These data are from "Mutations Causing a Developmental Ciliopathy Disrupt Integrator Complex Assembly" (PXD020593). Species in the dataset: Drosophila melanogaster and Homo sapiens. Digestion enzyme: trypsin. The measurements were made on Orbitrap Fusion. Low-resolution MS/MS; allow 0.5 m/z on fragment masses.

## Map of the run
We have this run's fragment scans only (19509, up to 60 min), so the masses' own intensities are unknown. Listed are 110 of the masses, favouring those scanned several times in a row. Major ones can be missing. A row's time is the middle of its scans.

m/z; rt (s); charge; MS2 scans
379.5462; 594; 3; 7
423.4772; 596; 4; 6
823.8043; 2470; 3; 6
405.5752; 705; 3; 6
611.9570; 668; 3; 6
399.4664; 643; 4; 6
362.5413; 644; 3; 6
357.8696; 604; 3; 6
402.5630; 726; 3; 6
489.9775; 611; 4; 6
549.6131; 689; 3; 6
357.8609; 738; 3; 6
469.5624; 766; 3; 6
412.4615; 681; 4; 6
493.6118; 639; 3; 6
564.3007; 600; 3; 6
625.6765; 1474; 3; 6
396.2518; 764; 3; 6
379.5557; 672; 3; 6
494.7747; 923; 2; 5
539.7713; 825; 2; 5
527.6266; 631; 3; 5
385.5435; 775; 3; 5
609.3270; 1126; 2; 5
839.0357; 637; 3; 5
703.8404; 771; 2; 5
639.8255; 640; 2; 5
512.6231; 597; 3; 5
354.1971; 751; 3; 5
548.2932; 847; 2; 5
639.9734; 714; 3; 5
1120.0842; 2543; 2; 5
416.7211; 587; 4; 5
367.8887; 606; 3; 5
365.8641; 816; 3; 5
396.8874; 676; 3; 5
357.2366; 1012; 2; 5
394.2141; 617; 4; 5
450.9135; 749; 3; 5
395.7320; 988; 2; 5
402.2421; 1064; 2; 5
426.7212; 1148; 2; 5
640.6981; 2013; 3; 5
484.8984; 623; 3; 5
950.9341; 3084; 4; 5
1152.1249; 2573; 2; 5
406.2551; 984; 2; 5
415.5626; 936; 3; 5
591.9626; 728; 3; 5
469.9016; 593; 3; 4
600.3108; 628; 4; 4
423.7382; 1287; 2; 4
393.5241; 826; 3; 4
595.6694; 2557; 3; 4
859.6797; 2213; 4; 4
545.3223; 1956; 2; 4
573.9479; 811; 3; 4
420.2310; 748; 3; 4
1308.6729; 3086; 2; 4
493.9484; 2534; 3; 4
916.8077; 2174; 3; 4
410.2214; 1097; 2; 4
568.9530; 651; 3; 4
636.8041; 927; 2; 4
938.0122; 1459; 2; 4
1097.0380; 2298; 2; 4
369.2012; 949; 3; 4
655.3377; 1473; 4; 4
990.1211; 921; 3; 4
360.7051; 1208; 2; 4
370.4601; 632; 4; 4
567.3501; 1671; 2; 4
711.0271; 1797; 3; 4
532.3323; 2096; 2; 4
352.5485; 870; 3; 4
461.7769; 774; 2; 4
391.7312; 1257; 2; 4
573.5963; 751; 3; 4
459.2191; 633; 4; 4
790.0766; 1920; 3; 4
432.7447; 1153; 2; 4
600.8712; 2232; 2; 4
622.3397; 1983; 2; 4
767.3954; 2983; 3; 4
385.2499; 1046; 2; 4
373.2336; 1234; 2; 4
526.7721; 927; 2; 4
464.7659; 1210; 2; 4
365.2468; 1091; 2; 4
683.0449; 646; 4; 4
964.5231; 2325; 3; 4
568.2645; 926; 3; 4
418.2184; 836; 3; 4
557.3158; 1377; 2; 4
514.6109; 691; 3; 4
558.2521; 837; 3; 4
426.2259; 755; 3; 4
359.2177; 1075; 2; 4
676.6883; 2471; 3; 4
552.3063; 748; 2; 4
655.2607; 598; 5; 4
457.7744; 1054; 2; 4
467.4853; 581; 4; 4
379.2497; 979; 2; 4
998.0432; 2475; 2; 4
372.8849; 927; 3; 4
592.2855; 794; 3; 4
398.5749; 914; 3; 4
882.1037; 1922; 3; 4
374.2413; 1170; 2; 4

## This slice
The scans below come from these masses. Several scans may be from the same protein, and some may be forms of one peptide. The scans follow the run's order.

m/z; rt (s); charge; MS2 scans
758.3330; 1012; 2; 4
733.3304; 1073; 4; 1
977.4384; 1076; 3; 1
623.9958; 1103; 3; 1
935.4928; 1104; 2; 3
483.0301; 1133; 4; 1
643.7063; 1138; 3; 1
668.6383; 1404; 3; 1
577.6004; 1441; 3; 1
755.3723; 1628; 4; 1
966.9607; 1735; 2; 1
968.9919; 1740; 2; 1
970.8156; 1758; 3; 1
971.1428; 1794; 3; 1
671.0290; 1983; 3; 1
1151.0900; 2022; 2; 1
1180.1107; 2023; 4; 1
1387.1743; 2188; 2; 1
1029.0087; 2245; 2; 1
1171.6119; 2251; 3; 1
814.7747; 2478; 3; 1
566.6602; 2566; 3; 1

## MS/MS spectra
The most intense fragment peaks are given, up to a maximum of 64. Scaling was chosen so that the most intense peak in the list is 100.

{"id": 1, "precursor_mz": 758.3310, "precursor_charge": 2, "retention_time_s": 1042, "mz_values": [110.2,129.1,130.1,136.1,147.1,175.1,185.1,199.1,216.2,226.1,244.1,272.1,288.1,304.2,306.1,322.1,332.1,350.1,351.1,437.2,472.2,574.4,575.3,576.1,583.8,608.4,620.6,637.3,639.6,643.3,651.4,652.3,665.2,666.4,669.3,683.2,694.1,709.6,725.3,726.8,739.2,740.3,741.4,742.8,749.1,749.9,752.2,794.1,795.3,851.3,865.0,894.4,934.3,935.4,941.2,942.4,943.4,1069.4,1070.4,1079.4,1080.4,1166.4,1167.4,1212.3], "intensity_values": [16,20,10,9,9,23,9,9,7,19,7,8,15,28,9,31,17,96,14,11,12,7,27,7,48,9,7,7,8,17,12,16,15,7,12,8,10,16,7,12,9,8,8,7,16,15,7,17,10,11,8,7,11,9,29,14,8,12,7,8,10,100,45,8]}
Peptide: [Gln->pyro-Glu]-QTHPQFETMEER (99%)
Source protein: 116 kDa U5 small nuclear ribonucleoprotein component (Dmel\CG4849, Q9VAX8, Drosophila melanogaster)
Peak assignments: imm(H) (110.2) | y1+ (175.1) | a2+ (185.1) | y2+ (304.2) | a3+ (322.1) | b3-H2O+ (332.1) | b3+ (350.1) | b3+ M+1 (351.1) | b5+ (575.3) | b5+ M+1 (576.1) | y9++ (583.8) | y10++ (652.3) | y5+ (665.2) | y5+ M+1 (666.4) | prec-H2O++ (749.1) | y6+ (794.1) | y6+ M+1 (795.3) | b7+ (851.3) | b8-H2O+ (934.3) | y7+ (941.2) | y7+ M+1 (942.4) | y8+ (1069.4) | y8+ M+1 (1070.4) | y9+ (1166.4) | y9+ M+1 (1167.4) | b10+ (1212.3)

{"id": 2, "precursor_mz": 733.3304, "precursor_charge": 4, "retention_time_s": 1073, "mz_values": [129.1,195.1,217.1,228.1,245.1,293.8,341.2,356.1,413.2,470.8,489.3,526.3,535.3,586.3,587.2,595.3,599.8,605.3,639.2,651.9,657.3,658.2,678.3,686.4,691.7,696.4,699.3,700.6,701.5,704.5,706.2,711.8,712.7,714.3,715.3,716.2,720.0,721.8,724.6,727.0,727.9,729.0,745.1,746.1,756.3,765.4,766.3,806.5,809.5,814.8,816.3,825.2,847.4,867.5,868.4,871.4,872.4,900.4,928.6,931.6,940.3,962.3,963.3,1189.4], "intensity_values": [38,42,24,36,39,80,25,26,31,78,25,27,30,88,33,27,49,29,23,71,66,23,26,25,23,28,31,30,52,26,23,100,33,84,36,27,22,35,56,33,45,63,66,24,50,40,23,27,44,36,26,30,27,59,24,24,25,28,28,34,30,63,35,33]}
Peptide: GHKEDEEDEEDESVLNIDIESEKNK (99%)
Source protein: Ciz1 zinc finger protein, isoform A (Ciz1, Q9VT61, Drosophila melanogaster)
Peak assignments: y1-H2O+ (129.1) | b2+ (195.1) | b7++ (413.2) | b8++ (470.8) | b9++ (535.3) | y10++ (595.3) | b10++ (599.8) | y5+ (605.3) | y11++ (651.9) | b11++ or b17+++ (657.3) | b6-H2O+ (678.3) | b6+ (696.4) | y12++ (701.5) | b12++ (721.8) | prec-H2O++++ (729.0) | y13++ (745.1) | b13++ (765.4) | y14++ (809.5) | b14++ (814.8) | b7+ (825.2) | y7+ (847.4) | b15++ (871.4) | b16++ (928.6) | y16++ (931.6) | b8+ (940.3) | y8+ (962.3) | y8+ M+1 (963.3) | y10+ (1189.4)

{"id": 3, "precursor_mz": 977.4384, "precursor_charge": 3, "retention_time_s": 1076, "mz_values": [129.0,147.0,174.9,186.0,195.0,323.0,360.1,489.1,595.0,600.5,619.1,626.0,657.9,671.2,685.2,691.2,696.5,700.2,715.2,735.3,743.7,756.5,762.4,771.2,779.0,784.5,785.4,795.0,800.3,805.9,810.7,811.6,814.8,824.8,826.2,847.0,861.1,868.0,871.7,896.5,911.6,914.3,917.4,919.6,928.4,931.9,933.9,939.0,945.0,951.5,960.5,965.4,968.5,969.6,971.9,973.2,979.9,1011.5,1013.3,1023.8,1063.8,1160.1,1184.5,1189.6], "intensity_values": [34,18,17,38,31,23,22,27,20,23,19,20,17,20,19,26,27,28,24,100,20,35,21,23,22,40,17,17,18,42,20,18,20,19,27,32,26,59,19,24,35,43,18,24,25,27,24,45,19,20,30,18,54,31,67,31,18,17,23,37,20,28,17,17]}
Same neutral mass as scan 2, in a different charge state and at about the same time. Recurring here: scan 2's b2+, b14++, b15++, b16++, y10+ and y16++.
Peptide: GHKEDEEDEEDESVLNIDIESEKNK (90%)
Source protein: Ciz1 zinc finger protein, isoform A (Ciz1, Q9VT61, Drosophila melanogaster)
Peak assignments: y1-H2O+ (129.0) | y1+ (147.0) | b2+ (195.0) | b3+ (323.0) | b13-H2O++ (756.5) | b14-H2O++ (805.9) | b14++ (814.8) | b15++ (871.7) | b16++ (928.4) | y16++ (931.9) | y10+ (1189.6)

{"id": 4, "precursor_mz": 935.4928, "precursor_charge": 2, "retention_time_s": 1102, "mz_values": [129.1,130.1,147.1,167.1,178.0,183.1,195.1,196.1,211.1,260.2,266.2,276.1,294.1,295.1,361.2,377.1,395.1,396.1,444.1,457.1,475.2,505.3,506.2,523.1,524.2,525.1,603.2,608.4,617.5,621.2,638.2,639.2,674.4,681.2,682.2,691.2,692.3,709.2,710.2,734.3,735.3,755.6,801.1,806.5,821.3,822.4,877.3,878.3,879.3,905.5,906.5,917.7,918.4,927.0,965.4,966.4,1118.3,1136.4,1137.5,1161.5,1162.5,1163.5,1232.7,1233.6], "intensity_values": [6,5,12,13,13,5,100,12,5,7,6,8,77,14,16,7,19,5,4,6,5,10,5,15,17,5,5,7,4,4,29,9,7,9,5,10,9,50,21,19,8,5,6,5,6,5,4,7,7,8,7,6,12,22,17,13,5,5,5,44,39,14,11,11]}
Peptide: GHVTQDAPVSGSPIYTIK (99%)
Source protein: 116 kDa U5 small nuclear ribonucleoprotein component (Dmel\CG4849, Q9VAX8, Drosophila melanogaster)
Peak assignments: y1-H2O+ (129.1) | y1+ (147.1) | a2+ (167.1) | b2-NH3+ (178.0) | b2+ (195.1) | y2+ (260.2) | a3+ (266.2) | b3-H2O+ (276.1) | b3+ (294.1) | y3+ (361.2) | b4-H2O+ (377.1) | b4+ (395.1) | b4+ M+1 (396.1) | b5-H2O+ (505.3) | b5+ (523.1) | y4+ (524.2) | y4+ M+1 (525.1) | b6-NH3+ (621.2) | b6+ (638.2) | b6+ M+1 (639.2) | y13++ (674.4) | a7+ (681.2) | b7-H2O+ (691.2) | b7+ (709.2) | b7+ M+1 (710.2) | y6+ (734.3) | y6+ M+1 (735.3) | y8+ (878.3) | b9+ (905.5) | y9+ (965.4) | y9+ M+1 (966.4) | b12+ (1136.4) | y11+ (1161.5) | y11+ M+1 (1162.5) | y12+ (1232.7)

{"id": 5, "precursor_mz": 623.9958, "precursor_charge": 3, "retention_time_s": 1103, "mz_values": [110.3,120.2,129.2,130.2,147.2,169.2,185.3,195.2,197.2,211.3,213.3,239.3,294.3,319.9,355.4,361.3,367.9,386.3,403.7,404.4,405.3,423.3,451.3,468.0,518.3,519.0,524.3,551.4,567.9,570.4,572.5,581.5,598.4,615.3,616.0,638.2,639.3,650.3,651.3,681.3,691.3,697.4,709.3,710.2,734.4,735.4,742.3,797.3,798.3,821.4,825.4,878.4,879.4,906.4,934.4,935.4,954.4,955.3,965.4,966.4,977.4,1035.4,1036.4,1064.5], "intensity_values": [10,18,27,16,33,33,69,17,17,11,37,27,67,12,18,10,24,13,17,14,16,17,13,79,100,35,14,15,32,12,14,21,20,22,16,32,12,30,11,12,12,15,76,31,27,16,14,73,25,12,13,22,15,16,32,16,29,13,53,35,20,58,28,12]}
Same neutral mass as scan 4, at another charge and at about the same time. The peaks in common include scan 4's b6+, b7+, y1+, y3+, y4+, y6+, y8+ and y9+.
Peptide: GHVTQDAPVSGSPIYTIK (99%)
Source protein: 116 kDa U5 small nuclear ribonucleoprotein component (Dmel\CG4849, Q9VAX8, Drosophila melanogaster)
Peak assignments: imm(H) (110.3) | y1+ (147.2) | b2+ (195.2) | b3+ (294.3) | b6++ (319.9) | b7++ (355.4) | y3+ (361.3) | y6++ (367.9) | b8++ (403.7) | y4+ (524.3) | y11++ (581.5) | b6+ (638.2) | b6+ M+1 (639.3) | a7+ (681.3) | b7-H2O+ (691.3) | b7+ (709.3) | b7+ M+1 (710.2) | y6+ (734.4) | y6+ M+1 (735.4) | y7+ (821.4) | y8+ (878.4) | y8+ M+1 (879.4) | y9+ (965.4) | y9+ M+1 (966.4) | y10+ (1064.5)

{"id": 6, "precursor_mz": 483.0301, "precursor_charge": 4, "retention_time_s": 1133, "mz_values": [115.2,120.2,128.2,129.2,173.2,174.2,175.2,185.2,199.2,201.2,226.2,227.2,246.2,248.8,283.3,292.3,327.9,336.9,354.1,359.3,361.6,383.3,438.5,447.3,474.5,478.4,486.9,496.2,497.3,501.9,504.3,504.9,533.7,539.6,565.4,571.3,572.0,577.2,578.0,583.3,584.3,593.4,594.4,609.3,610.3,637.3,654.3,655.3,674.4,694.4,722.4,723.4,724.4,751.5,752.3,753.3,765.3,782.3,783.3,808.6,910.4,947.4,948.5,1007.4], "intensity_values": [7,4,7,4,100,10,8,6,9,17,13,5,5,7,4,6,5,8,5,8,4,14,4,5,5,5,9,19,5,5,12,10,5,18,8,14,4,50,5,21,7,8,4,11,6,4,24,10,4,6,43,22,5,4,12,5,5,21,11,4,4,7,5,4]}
Peptide: SIIIRPLEPQQASHLAR (99%)
Source protein: 116 kDa U5 small nuclear ribonucleoprotein component (Dmel\CG4849, Q9VAX8, Drosophila melanogaster)
Peak assignments: a2+ (173.2) | b2+ (201.2) | y2+ (246.2) | y3+ (359.3) | y4+ (496.2) | y4+ M+1 (497.3) | y9++ (504.3) | y14+++ (539.6) | y15+++ (577.2) | y5+ or b5+ (583.3) | y6-NH3+ (637.3) | y6+ (654.3) | y6+ M+1 (655.3) | y13++ (752.3) | y7+ (782.3) | y7+ M+1 (783.3) | y14++ (808.6) | y8+ (910.4) | y9+ (1007.4)

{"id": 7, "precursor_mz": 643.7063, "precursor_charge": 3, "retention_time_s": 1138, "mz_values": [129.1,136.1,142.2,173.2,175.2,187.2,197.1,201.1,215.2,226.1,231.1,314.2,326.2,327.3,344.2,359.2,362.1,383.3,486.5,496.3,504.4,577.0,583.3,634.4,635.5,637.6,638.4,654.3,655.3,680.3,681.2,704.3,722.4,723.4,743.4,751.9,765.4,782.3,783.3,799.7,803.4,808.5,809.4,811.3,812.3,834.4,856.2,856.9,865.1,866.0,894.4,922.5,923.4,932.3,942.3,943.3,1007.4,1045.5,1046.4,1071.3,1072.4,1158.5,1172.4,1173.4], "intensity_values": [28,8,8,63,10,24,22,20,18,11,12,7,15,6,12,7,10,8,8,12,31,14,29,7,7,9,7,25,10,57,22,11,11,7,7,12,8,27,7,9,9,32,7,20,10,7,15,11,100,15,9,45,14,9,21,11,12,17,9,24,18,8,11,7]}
Same neutral mass as scan 6, at another charge and at about the same time. Recurring here: scan 6's y4+, y6+, y7+, y9+, y9++, y13++, y14++ and y15+++.
Peptide: SIIIRPLEPQQASHLAR (99%)
Source protein: 116 kDa U5 small nuclear ribonucleoprotein component (Dmel\CG4849, Q9VAX8, Drosophila melanogaster)
Peak assignments: a2+ (173.2) | y1+ (175.2) | b2+ (201.1) | b3+ (314.2) | y3+ (359.2) | y4+ (496.3) | y9++ (504.4) | y15+++ (577.0) | y5+ or b5+ (583.3) | y6+ (654.3) | y6+ M+1 (655.3) | b6+ (680.3) | b6+ M+1 (681.2) | y13++ (751.9) | y7+ (782.3) | y7+ M+1 (783.3) | y14++ (808.5) | y15++ (865.1) | b8+ (922.5) | b8+ M+1 (923.4) | y9+ (1007.4)

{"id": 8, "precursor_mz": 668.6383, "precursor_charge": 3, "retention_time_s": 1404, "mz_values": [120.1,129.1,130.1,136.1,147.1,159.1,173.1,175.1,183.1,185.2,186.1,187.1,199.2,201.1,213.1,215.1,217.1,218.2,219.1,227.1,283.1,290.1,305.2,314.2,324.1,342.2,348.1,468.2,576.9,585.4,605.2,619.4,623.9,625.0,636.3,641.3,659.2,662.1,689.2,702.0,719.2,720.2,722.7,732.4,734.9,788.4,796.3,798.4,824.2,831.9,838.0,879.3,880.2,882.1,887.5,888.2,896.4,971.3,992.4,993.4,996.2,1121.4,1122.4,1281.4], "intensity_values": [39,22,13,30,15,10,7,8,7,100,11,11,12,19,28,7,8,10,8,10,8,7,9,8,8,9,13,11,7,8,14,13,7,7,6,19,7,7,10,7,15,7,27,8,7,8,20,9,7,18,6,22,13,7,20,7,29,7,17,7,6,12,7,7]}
Peptide: VIEAFYC[Carbamidomethyl]ELC[Carbamidomethyl]NHYSAK (99%)
Source protein: Ciz1 zinc finger protein, isoform A (Ciz1, Q9VT61, Drosophila melanogaster)
Peak assignments: imm(F) (120.1) | imm(Y) (136.1) | y1+ (147.1) | a2+ (185.2) | y2-NH3+ (201.1) | b2+ (213.1) | y2+ (218.2) | y3+ (305.2) | a3+ (314.2) | b3-H2O+ (324.1) | b3+ (342.2) | y4+ (468.2) | y5+ (605.2) | y10++ (641.3) | y6+ (719.2) | y6+ M+1 (720.2) | y11++ (722.7) | y12++ (796.3) | y13++ (831.9) | y7+ (879.3) | y7+ M+1 (880.2) | y14-H2O++ (887.5) | y14++ (896.4) | y8+ (992.4) | y8+ M+1 (993.4) | y9+ (1121.4) | y9+ M+1 (1122.4) | y10+ (1281.4)

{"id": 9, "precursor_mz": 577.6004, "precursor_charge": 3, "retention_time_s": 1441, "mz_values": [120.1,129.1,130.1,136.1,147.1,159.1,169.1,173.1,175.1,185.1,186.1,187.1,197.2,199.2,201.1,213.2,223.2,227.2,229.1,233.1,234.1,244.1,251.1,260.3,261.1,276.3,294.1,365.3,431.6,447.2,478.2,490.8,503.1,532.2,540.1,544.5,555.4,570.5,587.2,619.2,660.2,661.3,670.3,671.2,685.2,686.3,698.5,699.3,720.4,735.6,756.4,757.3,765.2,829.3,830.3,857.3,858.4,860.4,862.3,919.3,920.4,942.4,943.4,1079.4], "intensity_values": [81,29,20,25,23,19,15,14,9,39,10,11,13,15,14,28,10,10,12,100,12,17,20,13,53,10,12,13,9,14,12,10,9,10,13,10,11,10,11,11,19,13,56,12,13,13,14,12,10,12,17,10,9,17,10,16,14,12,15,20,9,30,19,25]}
Peptide: FLMPYC[Carbamidomethyl]GSC[Carbamidomethyl]HLAFK (99%)
Source protein: Ciz1 zinc finger protein, isoform A (Ciz1, Q9VT61, Drosophila melanogaster)
Peak assignments: imm(F) (120.1) | y1-H2O+ (129.1) | imm(Y) (136.1) | y1+ (147.1) | a2+ (233.1) | b2+ (261.1) | y2+ (294.1) | y3+ (365.3) | y7++ (431.6) | y4+ (478.2) | y9++ (540.1) | y11++ (670.3) | y7+ (862.3) | y8+ (919.3) | y8+ M+1 (920.4) | y9+ (1079.4)

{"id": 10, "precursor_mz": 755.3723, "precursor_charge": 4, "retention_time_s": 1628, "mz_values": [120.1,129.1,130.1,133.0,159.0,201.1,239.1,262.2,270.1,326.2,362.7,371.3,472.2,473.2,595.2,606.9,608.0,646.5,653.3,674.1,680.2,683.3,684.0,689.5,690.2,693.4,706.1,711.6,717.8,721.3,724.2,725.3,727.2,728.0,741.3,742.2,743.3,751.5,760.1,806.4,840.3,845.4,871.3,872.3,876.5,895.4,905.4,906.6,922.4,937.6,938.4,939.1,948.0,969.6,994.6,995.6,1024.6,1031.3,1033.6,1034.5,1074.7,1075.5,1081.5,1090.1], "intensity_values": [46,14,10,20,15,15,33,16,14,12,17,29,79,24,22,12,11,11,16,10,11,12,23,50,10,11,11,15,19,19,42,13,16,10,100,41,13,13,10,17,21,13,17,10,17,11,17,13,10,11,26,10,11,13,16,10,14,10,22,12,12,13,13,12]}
Peptide: THTQGQAFC[Carbamidomethyl]LSVFHHWQIVPGDPLDK (99%)
Source protein: 116 kDa U5 small nuclear ribonucleoprotein component (Dmel\CG4849, Q9VAX8, Drosophila melanogaster)
Peak assignments: imm(F) (120.1) | imm(W) (159.0) | b2+ (239.1) | y2+ (262.2) | b7++ (362.7) | y7++ (371.3) | y4+ (472.2) | y4+ M+1 (473.2) | b6+ (653.3) | b17+++ (689.5) | b7+ (724.2) | b7+ M+1 (725.3) | y7+ (741.3) | y7+ M+1 (742.2) | y8+ (840.3) | b8+ (871.3) | b8+ M+1 (872.3) | b15++ (876.5) | y16++ (938.4) | b16++ (969.6) | y17++ (994.6) | b17-H2O++ (1024.6) | b17++ (1033.6) | y18++ (1074.7) | y10+ (1081.5) | b18++ (1090.1)

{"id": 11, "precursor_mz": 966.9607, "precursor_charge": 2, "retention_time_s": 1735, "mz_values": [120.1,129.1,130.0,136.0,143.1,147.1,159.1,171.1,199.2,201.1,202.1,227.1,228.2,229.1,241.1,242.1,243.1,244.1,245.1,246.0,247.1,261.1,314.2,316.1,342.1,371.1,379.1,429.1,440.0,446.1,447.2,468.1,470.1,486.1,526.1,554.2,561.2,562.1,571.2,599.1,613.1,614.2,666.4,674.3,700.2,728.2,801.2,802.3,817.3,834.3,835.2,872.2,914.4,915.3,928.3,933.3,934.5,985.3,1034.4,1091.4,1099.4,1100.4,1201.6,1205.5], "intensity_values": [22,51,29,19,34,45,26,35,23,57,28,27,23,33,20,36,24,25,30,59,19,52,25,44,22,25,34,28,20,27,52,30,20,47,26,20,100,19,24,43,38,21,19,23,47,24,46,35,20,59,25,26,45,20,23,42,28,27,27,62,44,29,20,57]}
Peptide: GLAEDIENGTVC[Carbamidomethyl]INWNK (99%)
Source protein: 116 kDa U5 small nuclear ribonucleoprotein component (Dmel\CG4849, Q9VAX8, Drosophila melanogaster)
Peak assignments: y1-H2O+ (129.1) | a2+ (143.1) | y1+ (147.1) | imm(W) (159.1) | b2+ (171.1) | b3+ (242.1) | y2-NH3+ (244.1) | y2+ (261.1) | b4+ (371.1) | y3-H2O+ (429.1) | y3+ (447.2) | b5-H2O+ (468.1) | b5+ (486.1) | y4+ (561.2) | y4+ M+1 (562.1) | a6+ (571.2) | b6+ (599.1) | y5+ (674.3) | b7+ (728.2) | y6-NH3+ (817.3) | y6+ (834.3) | y6+ M+1 (835.2) | y7+ (933.3) | y7+ M+1 (934.5) | y8+ (1034.4) | y9+ (1091.4) | b11+ (1099.4) | b11+ M+1 (1100.4) | y10+ (1205.5)

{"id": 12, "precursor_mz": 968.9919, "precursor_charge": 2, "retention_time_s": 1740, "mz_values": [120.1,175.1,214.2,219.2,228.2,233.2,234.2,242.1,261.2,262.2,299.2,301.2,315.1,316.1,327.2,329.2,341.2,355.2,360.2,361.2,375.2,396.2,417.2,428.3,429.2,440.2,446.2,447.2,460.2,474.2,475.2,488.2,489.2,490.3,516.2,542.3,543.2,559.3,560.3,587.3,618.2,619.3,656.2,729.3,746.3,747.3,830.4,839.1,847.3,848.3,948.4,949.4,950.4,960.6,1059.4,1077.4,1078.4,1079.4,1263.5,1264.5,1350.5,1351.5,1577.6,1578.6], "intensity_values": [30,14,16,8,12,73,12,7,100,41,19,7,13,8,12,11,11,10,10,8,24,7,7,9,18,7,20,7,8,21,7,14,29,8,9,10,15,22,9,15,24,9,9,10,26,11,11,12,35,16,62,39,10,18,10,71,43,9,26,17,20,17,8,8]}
Peptide: LFVGGLSWETTQENLSR (99%)
Source protein: Heterogeneous nuclear ribonucleoprotein 27C (Hrb27C, P48809, Drosophila melanogaster)
Peak assignments: imm(F) (120.1) | y1+ (175.1) | a2+ (233.2) | b2+ (261.2) | b3+ (360.2) | y3+ (375.2) | b4+ (417.2) | a5+ (446.2) | b5+ (474.2) | b5+ M+1 (475.2) | y4+ (489.2) | y4+ M+1 (490.3) | a6+ (559.3) | b6+ (587.3) | y5+ (618.2) | y5+ M+1 (619.3) | b7-H2O+ (656.2) | y6-NH3+ (729.3) | y6+ (746.3) | y6+ M+1 (747.3) | y7-NH3+ (830.4) | y15++ (839.1) | y7+ (847.3) | y7+ M+1 (848.3) | y8+ (948.4) | y8+ M+1 (949.4) | y9-H2O+ (1059.4) | y9+ (1077.4) | y9+ M+1 (1078.4) | y10+ (1263.5) | y10+ M+1 (1264.5) | y11+ (1350.5) | y11+ M+1 (1351.5) | y14+ (1577.6) | y14+ M+1 (1578.6)

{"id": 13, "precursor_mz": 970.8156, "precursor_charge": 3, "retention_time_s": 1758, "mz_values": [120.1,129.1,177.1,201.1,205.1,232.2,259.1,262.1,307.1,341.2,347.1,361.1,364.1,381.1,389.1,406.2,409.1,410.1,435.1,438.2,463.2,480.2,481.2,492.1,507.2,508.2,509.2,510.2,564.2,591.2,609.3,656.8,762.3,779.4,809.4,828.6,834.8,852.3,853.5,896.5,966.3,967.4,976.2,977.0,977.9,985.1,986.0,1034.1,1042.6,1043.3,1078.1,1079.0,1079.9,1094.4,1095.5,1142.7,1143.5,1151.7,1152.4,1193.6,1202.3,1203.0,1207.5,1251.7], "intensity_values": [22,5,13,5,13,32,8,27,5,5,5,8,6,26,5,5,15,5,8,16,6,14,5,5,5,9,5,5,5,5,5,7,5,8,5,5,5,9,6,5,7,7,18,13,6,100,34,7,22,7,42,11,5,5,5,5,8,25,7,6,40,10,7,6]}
Peptide: GFGFVTFADPTNVNHVLQNGPHTLDGR (99%)
Source protein: Heterogeneous nuclear ribonucleoprotein 27C (Hrb27C, P48809, Drosophila melanogaster)
Peak assignments: imm(F) (120.1) | a2+ (177.1) | b2+ (205.1) | y2+ (232.2) | b3+ (262.1) | y3+ (347.1) | a4+ (381.1) | b4+ (409.1) | b4+ M+1 (410.1) | a5+ (480.2) | b5+ (508.2) | b6+ (609.3) | y14++ (779.4) | b8-H2O+ (809.4) | y8+ or b16++ (852.3) | y9+ (966.3) | y18-H2O++ (976.2) | y18++ (985.1) | y19++ (1042.6) | y20++ (1078.1) | y10+ (1094.4) | y21-H2O++ (1142.7) | y21++ (1151.7) | y22++ (1202.3) | y11+ (1207.5) | y23++ (1251.7)

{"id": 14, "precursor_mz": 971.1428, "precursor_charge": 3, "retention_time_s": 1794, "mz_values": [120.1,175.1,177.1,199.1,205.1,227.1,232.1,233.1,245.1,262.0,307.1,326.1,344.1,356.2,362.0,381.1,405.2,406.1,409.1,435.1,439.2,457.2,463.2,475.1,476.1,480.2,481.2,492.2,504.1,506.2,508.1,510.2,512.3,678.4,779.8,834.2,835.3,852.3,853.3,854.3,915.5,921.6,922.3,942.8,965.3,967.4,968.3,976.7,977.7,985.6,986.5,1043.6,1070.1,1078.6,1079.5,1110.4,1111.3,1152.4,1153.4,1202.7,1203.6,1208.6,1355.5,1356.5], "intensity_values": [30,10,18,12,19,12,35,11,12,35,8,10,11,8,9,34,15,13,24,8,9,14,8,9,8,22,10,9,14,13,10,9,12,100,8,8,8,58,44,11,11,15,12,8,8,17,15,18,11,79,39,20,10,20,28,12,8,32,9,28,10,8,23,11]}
Against scan 13, this peptide measures about 0.98 Da heavier. Shared peaks include that scan's b3+, b4+, b5+, y2+, y14++, y18++ and y22++.
Peptide: GFGFVTFADPTNVNHVLQN[Deamidated]GPHTLDGR (95%)
Source protein: Heterogeneous nuclear ribonucleoprotein 27C (Hrb27C, P48809, Drosophila melanogaster)
Peak assignments: imm(F) (120.1) | y1+ (175.1) | a2+ (177.1) | b2+ or b4++ (205.1) | y2+ (232.1) | b3+ (262.0) | a4+ (381.1) | b4+ (409.1) | a5+ (480.2) | b5+ (508.1) | y14++ (779.8) | y8+ (852.3) | prec-H2O+++ (965.3) | y9+ (967.4) | y18++ (985.6) | y20++ (1078.6) | y21++ (1152.4) | y22++ (1202.7) | y11+ (1208.6)

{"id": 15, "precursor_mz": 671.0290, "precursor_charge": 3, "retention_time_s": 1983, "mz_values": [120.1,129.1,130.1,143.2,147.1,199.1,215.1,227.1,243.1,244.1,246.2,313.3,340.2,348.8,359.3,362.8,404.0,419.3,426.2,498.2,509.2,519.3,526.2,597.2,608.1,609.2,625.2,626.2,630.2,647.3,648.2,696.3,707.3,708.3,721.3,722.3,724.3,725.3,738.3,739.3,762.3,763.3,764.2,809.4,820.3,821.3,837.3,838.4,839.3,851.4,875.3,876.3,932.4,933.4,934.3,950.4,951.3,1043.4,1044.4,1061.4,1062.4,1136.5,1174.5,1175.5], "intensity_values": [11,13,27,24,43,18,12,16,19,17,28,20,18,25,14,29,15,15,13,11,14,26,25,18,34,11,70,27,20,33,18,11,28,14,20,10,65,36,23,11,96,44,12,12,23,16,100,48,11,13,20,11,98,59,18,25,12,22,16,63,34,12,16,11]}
Peptide: VPAGNWVLIEGIDQC[Carbamidomethyl]IVK (99%)
Source protein: 116 kDa U5 small nuclear ribonucleoprotein component (Dmel\CG4849, Q9VAX8, Drosophila melanogaster)
Peak assignments: y1+ (147.1) | y2+ (246.2) | y3+ (359.3) | y4+ (519.3) | a6+ (597.2) | b6-NH3+ (608.1) | b6-NH3+ M+1 (609.2) | b6+ or b12++ (625.2) | y5-NH3+ (630.2) | y5+ (647.3) | a7+ (696.3) | b7-NH3+ (707.3) | b7-NH3+ M+1 (708.3) | b7+ (724.3) | b7+ M+1 (725.3) | y6+ (762.3) | y6+ M+1 (763.3) | a8+ (809.4) | b8-NH3+ (820.3) | b8+ (837.3) | b8+ M+1 (838.4) | y7+ (875.3) | y7+ M+1 (876.3) | y8+ (932.4) | y8+ M+1 (933.4) | b9+ (950.4) | b9+ M+1 (951.3) | y9+ (1061.4) | y9+ M+1 (1062.4) | b11+ (1136.5) | y10+ (1174.5) | y10+ M+1 (1175.5)

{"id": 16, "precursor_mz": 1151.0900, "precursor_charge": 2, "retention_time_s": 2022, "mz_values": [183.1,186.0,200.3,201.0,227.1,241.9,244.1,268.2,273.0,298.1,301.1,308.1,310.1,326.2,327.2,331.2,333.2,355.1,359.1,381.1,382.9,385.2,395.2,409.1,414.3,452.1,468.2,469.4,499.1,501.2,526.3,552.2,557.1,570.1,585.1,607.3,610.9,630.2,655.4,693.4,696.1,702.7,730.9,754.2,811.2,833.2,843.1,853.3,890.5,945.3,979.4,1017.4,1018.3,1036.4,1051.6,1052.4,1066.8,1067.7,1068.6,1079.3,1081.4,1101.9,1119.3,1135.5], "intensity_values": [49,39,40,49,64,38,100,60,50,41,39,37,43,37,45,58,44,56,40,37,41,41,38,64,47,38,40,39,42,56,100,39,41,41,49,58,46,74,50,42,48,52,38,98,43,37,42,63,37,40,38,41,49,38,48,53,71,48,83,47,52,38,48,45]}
Peptide: LVSNADC[Carbamidomethyl]YLIADLVVEGPAGPK (90%)
Source protein: Uncharacterized protein (CG7871, Q8IQZ4, Drosophila melanogaster)
Peak assignments: y2+ (244.1) | y3+ (301.1) | b4+ (414.3) | y6+ (526.3) | y7+ (655.4) | y8+ (754.2) | y9+ (853.3) | b9-H2O+ (1018.3) | b9+ (1036.4) | y11+ (1081.4)

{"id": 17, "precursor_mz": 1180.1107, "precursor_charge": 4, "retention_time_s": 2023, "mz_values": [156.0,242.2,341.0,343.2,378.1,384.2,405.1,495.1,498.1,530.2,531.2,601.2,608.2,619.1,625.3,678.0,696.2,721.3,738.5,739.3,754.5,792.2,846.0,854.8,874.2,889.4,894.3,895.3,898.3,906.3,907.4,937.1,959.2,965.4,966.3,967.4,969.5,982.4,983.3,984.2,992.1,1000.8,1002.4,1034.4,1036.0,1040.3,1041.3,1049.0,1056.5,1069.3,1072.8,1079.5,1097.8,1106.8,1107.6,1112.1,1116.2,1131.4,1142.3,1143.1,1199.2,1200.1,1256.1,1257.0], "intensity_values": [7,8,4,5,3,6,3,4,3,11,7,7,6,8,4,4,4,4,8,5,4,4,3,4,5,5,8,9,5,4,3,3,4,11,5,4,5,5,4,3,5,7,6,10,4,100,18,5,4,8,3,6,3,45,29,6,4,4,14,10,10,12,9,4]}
Peptide: not identified

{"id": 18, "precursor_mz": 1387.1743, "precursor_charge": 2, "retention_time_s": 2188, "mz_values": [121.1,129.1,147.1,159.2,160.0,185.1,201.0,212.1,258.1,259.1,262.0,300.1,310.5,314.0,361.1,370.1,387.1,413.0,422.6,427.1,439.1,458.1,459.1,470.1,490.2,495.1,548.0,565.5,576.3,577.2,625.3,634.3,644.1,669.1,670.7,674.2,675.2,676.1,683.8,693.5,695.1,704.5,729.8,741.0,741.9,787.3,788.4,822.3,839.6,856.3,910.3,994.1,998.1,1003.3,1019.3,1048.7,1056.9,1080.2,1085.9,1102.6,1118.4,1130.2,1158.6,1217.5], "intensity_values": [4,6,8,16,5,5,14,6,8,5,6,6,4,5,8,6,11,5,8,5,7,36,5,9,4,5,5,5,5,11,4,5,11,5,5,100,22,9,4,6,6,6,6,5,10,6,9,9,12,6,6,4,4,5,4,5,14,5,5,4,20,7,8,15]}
Peptide: SIWAFGPDSTGPNILVDDTLPSEVDK (90%)
Source protein: 116 kDa U5 small nuclear ribonucleoprotein component (Dmel\CG4849, Q9VAX8, Drosophila melanogaster)
Peak assignments: y1+ (147.1) | b2+ (201.0) | y2+ (262.0) | y3+ (361.1) | b3+ (387.1) | b4+ (458.1) | b4+ M+1 (459.1) | y4+ (490.2) | y5+ (577.2) | a6+ (634.3) | b6-H2O+ (644.1) | y6+ (674.2) | y6+ M+1 (675.2) | y7+ (787.3) | b8-H2O+ (856.3) | y9+ (1003.3) | y20++ (1056.9) | y10+ (1118.4) | y22++ (1158.6) | y11+ (1217.5)

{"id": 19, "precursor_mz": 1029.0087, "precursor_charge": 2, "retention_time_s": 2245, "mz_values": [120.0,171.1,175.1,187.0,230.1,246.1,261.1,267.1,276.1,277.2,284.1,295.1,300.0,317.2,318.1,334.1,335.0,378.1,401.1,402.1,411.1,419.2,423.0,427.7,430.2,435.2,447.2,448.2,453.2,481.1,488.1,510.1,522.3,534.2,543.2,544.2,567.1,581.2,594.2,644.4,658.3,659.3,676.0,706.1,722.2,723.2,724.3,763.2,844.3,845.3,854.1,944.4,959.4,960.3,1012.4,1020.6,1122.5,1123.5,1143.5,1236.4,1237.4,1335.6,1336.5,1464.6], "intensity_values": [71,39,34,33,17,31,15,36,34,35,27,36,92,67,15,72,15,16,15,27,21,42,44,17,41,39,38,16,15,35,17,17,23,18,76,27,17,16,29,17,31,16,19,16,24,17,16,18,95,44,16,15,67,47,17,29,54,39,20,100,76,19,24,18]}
Peptide: IGEFFQVNYDWDLLAAR (99%)
Source protein: 116 kDa U5 small nuclear ribonucleoprotein component (Dmel\CG4849, Q9VAX8, Drosophila melanogaster)
Peak assignments: imm(F) (120.0) | b2+ (171.1) | y1+ (175.1) | y2+ (246.1) | b3+ (300.0) | y3+ (317.2) | a4+ (419.2) | y4+ (430.2) | b4+ (447.2) | b4+ M+1 (448.2) | y5+ (543.2) | y5+ M+1 (544.2) | b5+ (594.2) | y6+ (658.3) | y6+ M+1 (659.3) | b6+ (722.2) | y7+ (844.3) | y7+ M+1 (845.3) | y15++ (944.4) | y8+ (959.4) | y8+ M+1 (960.3) | y9+ (1122.5) | y9+ M+1 (1123.5) | y10+ (1236.4) | y10+ M+1 (1237.4) | y11+ (1335.6)

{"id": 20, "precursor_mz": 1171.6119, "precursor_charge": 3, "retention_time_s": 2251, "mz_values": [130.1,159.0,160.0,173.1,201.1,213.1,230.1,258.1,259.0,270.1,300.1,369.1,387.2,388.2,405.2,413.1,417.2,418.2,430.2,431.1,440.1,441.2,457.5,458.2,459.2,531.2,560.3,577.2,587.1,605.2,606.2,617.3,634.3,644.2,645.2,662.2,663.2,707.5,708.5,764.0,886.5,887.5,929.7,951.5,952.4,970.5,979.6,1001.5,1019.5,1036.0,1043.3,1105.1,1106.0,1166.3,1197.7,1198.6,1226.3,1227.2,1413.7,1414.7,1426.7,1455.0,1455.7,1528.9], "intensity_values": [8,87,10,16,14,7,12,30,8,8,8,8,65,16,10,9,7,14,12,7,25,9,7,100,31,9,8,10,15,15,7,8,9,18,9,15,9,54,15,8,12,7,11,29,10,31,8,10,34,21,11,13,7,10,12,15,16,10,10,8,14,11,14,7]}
Compared with scan 18, the neutral mass is about 739.48 Da heavier. Recurring here: scan 18's b2+, b3+ and b4+. Moved by the same mass: scan 18's y1+ to 886.5 (y8+ here), y2+ to 1001.5 (y9+ here), y6+ to 1413.7 (y13+ here).
Peptide: SIWAFGPDSTGPNILVDDTLPSEVDKNLLTAVK (99%)
Source protein: 116 kDa U5 small nuclear ribonucleoprotein component (Dmel\CG4849, Q9VAX8, Drosophila melanogaster)
Peak assignments: y1-NH3+ (130.1) | imm(W) (159.0) | a2+ (173.1) | b2+ (201.1) | y3-NH3+ (300.1) | b3-H2O+ (369.1) | b3+ (387.2) | b3+ M+1 (388.2) | y4+ (418.2) | a4+ (430.2) | b4-H2O+ (440.1) | b4-H2O+ M+1 (441.2) | b4+ (458.2) | b4+ M+1 (459.2) | y5+ (531.2) | b11++ (560.3) | a5+ (577.2) | b5-H2O+ (587.1) | b5+ (605.2) | b5+ M+1 (606.2) | a6+ (634.3) | b6-H2O+ or y6+ (644.2) | b6+ (662.2) | y13++ (707.5) | y14++ (764.0) | y8+ (886.5) | y8+ M+1 (887.5) | y17++ (929.7) | y28+++ (970.5) | y9+ (1001.5) | y29+++ (1019.5) | y19++ (1036.0) | y31+++ (1105.1) | y22++ (1197.7) | y23++ (1226.3) | y13+ (1413.7) | y13+ M+1 (1414.7) | y28++ (1455.0)

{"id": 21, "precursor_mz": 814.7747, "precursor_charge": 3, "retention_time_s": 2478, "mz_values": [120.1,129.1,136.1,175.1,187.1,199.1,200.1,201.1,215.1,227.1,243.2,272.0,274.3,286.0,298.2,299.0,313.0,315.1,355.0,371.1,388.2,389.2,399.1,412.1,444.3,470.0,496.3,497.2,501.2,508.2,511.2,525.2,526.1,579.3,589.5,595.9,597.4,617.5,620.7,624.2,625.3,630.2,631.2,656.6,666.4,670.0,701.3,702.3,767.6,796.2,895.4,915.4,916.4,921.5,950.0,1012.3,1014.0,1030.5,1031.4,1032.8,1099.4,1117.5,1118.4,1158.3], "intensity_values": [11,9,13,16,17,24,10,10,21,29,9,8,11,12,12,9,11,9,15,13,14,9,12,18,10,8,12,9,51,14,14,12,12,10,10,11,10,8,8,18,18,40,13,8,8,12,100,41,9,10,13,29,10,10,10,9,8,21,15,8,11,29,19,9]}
Peptide: LIAQVVGDVDTTLSDTLAELNVR (99%)
Source protein: 116 kDa U5 small nuclear ribonucleoprotein component (Dmel\CG4849, Q9VAX8, Drosophila melanogaster)
Peak assignments: y1+ (175.1) | a2+ (199.1) | b2+ (227.1) | b3+ (298.2) | y3-NH3+ (371.1) | y3+ (388.2) | y4+ (501.2) | b5-NH3+ (508.2) | b5+ (525.2) | b6+ (624.2) | y5+ (630.2) | y5+ M+1 (631.2) | y12++ (666.4) | y6+ (701.3) | y6+ M+1 (702.3) | b9+ (895.4) | y8+ (915.4) | y8+ M+1 (916.4) | y9+ (1030.5) | y9+ M+1 (1031.4) | y10+ (1117.5) | y10+ M+1 (1118.4)

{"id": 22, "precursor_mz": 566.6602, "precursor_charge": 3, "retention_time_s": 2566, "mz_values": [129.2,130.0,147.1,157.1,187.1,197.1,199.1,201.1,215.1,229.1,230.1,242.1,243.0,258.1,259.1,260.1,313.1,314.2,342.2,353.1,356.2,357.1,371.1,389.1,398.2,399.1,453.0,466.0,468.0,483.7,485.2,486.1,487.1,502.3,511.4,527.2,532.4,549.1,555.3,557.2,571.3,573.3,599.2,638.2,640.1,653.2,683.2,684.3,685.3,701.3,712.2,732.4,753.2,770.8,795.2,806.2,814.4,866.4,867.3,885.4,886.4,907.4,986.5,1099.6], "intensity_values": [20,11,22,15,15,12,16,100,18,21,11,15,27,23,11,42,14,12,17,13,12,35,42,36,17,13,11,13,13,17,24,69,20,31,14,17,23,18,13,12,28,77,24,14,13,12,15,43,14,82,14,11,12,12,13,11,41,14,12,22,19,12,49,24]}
Peptide: DIQEIITALQAIELK (99%)
Source protein: SD01637p (Paip1, Q7K581, Drosophila melanogaster)
Peak assignments: y1+ (147.1) | a2+ (201.1) | b2+ (229.1) | y2-H2O+ (242.1) | y2+ (260.1) | b3+ (357.1) | y3+ (389.1) | b7-H2O++ (398.2) | b4+ (486.1) | b4+ M+1 (487.1) | y4+ (502.3) | y5-H2O+ (555.3) | a5+ (571.3) | y5+ (573.3) | b5+ (599.2) | y6+ (701.3) | y7+ (814.4) | b8-H2O+ (866.4) | y8+ (885.4) | y9+ (986.5) | y10+ (1099.6)

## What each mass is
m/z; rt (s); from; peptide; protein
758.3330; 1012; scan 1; [Gln->pyro-Glu]-QTHPQFETMEER; 116 kDa U5 small nuclear ribonucleoprotein component (Q9VAX8)
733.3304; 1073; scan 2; GHKEDEEDEEDESVLNIDIESEKNK; Ciz1
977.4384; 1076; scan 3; GHKEDEEDEEDESVLNIDIESEKNK; Ciz1
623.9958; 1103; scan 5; GHVTQDAPVSGSPIYTIK; 116 kDa U5 small nuclear ribonucleoprotein component (Q9VAX8)
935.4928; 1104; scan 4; GHVTQDAPVSGSPIYTIK; 116 kDa U5 small nuclear ribonucleoprotein component (Q9VAX8)
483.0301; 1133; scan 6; SIIIRPLEPQQASHLAR; 116 kDa U5 small nuclear ribonucleoprotein component (Q9VAX8)
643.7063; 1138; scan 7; SIIIRPLEPQQASHLAR; 116 kDa U5 small nuclear ribonucleoprotein component (Q9VAX8)
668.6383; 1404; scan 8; VIEAFYC[Carbamidomethyl]ELC[Carbamidomethyl]NHYSAK; Ciz1
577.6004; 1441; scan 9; FLMPYC[Carbamidomethyl]GSC[Carbamidomethyl]HLAFK; Ciz1
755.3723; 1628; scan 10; THTQGQAFC[Carbamidomethyl]LSVFHHWQIVPGDPLDK; 116 kDa U5 small nuclear ribonucleoprotein component (Q9VAX8)
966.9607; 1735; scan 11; GLAEDIENGTVC[Carbamidomethyl]INWNK; 116 kDa U5 small nuclear ribonucleoprotein component (Q9VAX8)
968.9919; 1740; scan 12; LFVGGLSWETTQENLSR; Hrb27C
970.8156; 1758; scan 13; GFGFVTFADPTNVNHVLQNGPHTLDGR; Hrb27C
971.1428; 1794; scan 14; GFGFVTFADPTNVNHVLQN[Deamidated]GPHTLDGR; Hrb27C
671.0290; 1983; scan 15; VPAGNWVLIEGIDQC[Carbamidomethyl]IVK; 116 kDa U5 small nuclear ribonucleoprotein component (Q9VAX8)
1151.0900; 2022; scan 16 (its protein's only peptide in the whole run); LVSNADC[Carbamidomethyl]YLIADLVVEGPAGPK; Uncharacterized protein (Q8IQZ4) (rests on one peptide)
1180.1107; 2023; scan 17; unassigned; -
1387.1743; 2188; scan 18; SIWAFGPDSTGPNILVDDTLPSEVDK; 116 kDa U5 small nuclear ribonucleoprotein component (Q9VAX8)
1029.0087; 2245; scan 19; IGEFFQVNYDWDLLAAR; 116 kDa U5 small nuclear ribonucleoprotein component (Q9VAX8)
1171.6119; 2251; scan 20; SIWAFGPDSTGPNILVDDTLPSEVDKNLLTAVK; 116 kDa U5 small nuclear ribonucleoprotein component (Q9VAX8)
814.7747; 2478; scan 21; LIAQVVGDVDTTLSDTLAELNVR; 116 kDa U5 small nuclear ribonucleoprotein component (Q9VAX8)
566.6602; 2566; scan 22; DIQEIITALQAIELK; Paip1

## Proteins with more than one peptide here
- Scans 1, 4, 5, 6, 7, 10, 11, 15, 18, 19, 20 and 21: 10 peptides of 116 kDa U5 small nuclear ribonucleoprotein component (Dmel\CG4849, Q9VAX8, Drosophila melanogaster). These scans cover residues 154-165, 383-405, 547-564, 698-714, 717-766, 858-875 and 892-934 of its 975 residues.
- Scans 2, 3, 8 and 9: 3 peptides of Ciz1 zinc finger protein, isoform A (Ciz1, Q9VT61, Drosophila melanogaster). These scans cover residues 566-579, 668-683 and 793-817 of its 919 residues.
- Scans 12, 13 and 14: 2 peptides of Heterogeneous nuclear ribonucleoprotein 27C (Hrb27C, P48809, Drosophila melanogaster). These scans cover residues 9-25 and 49-75 of its 421 residues.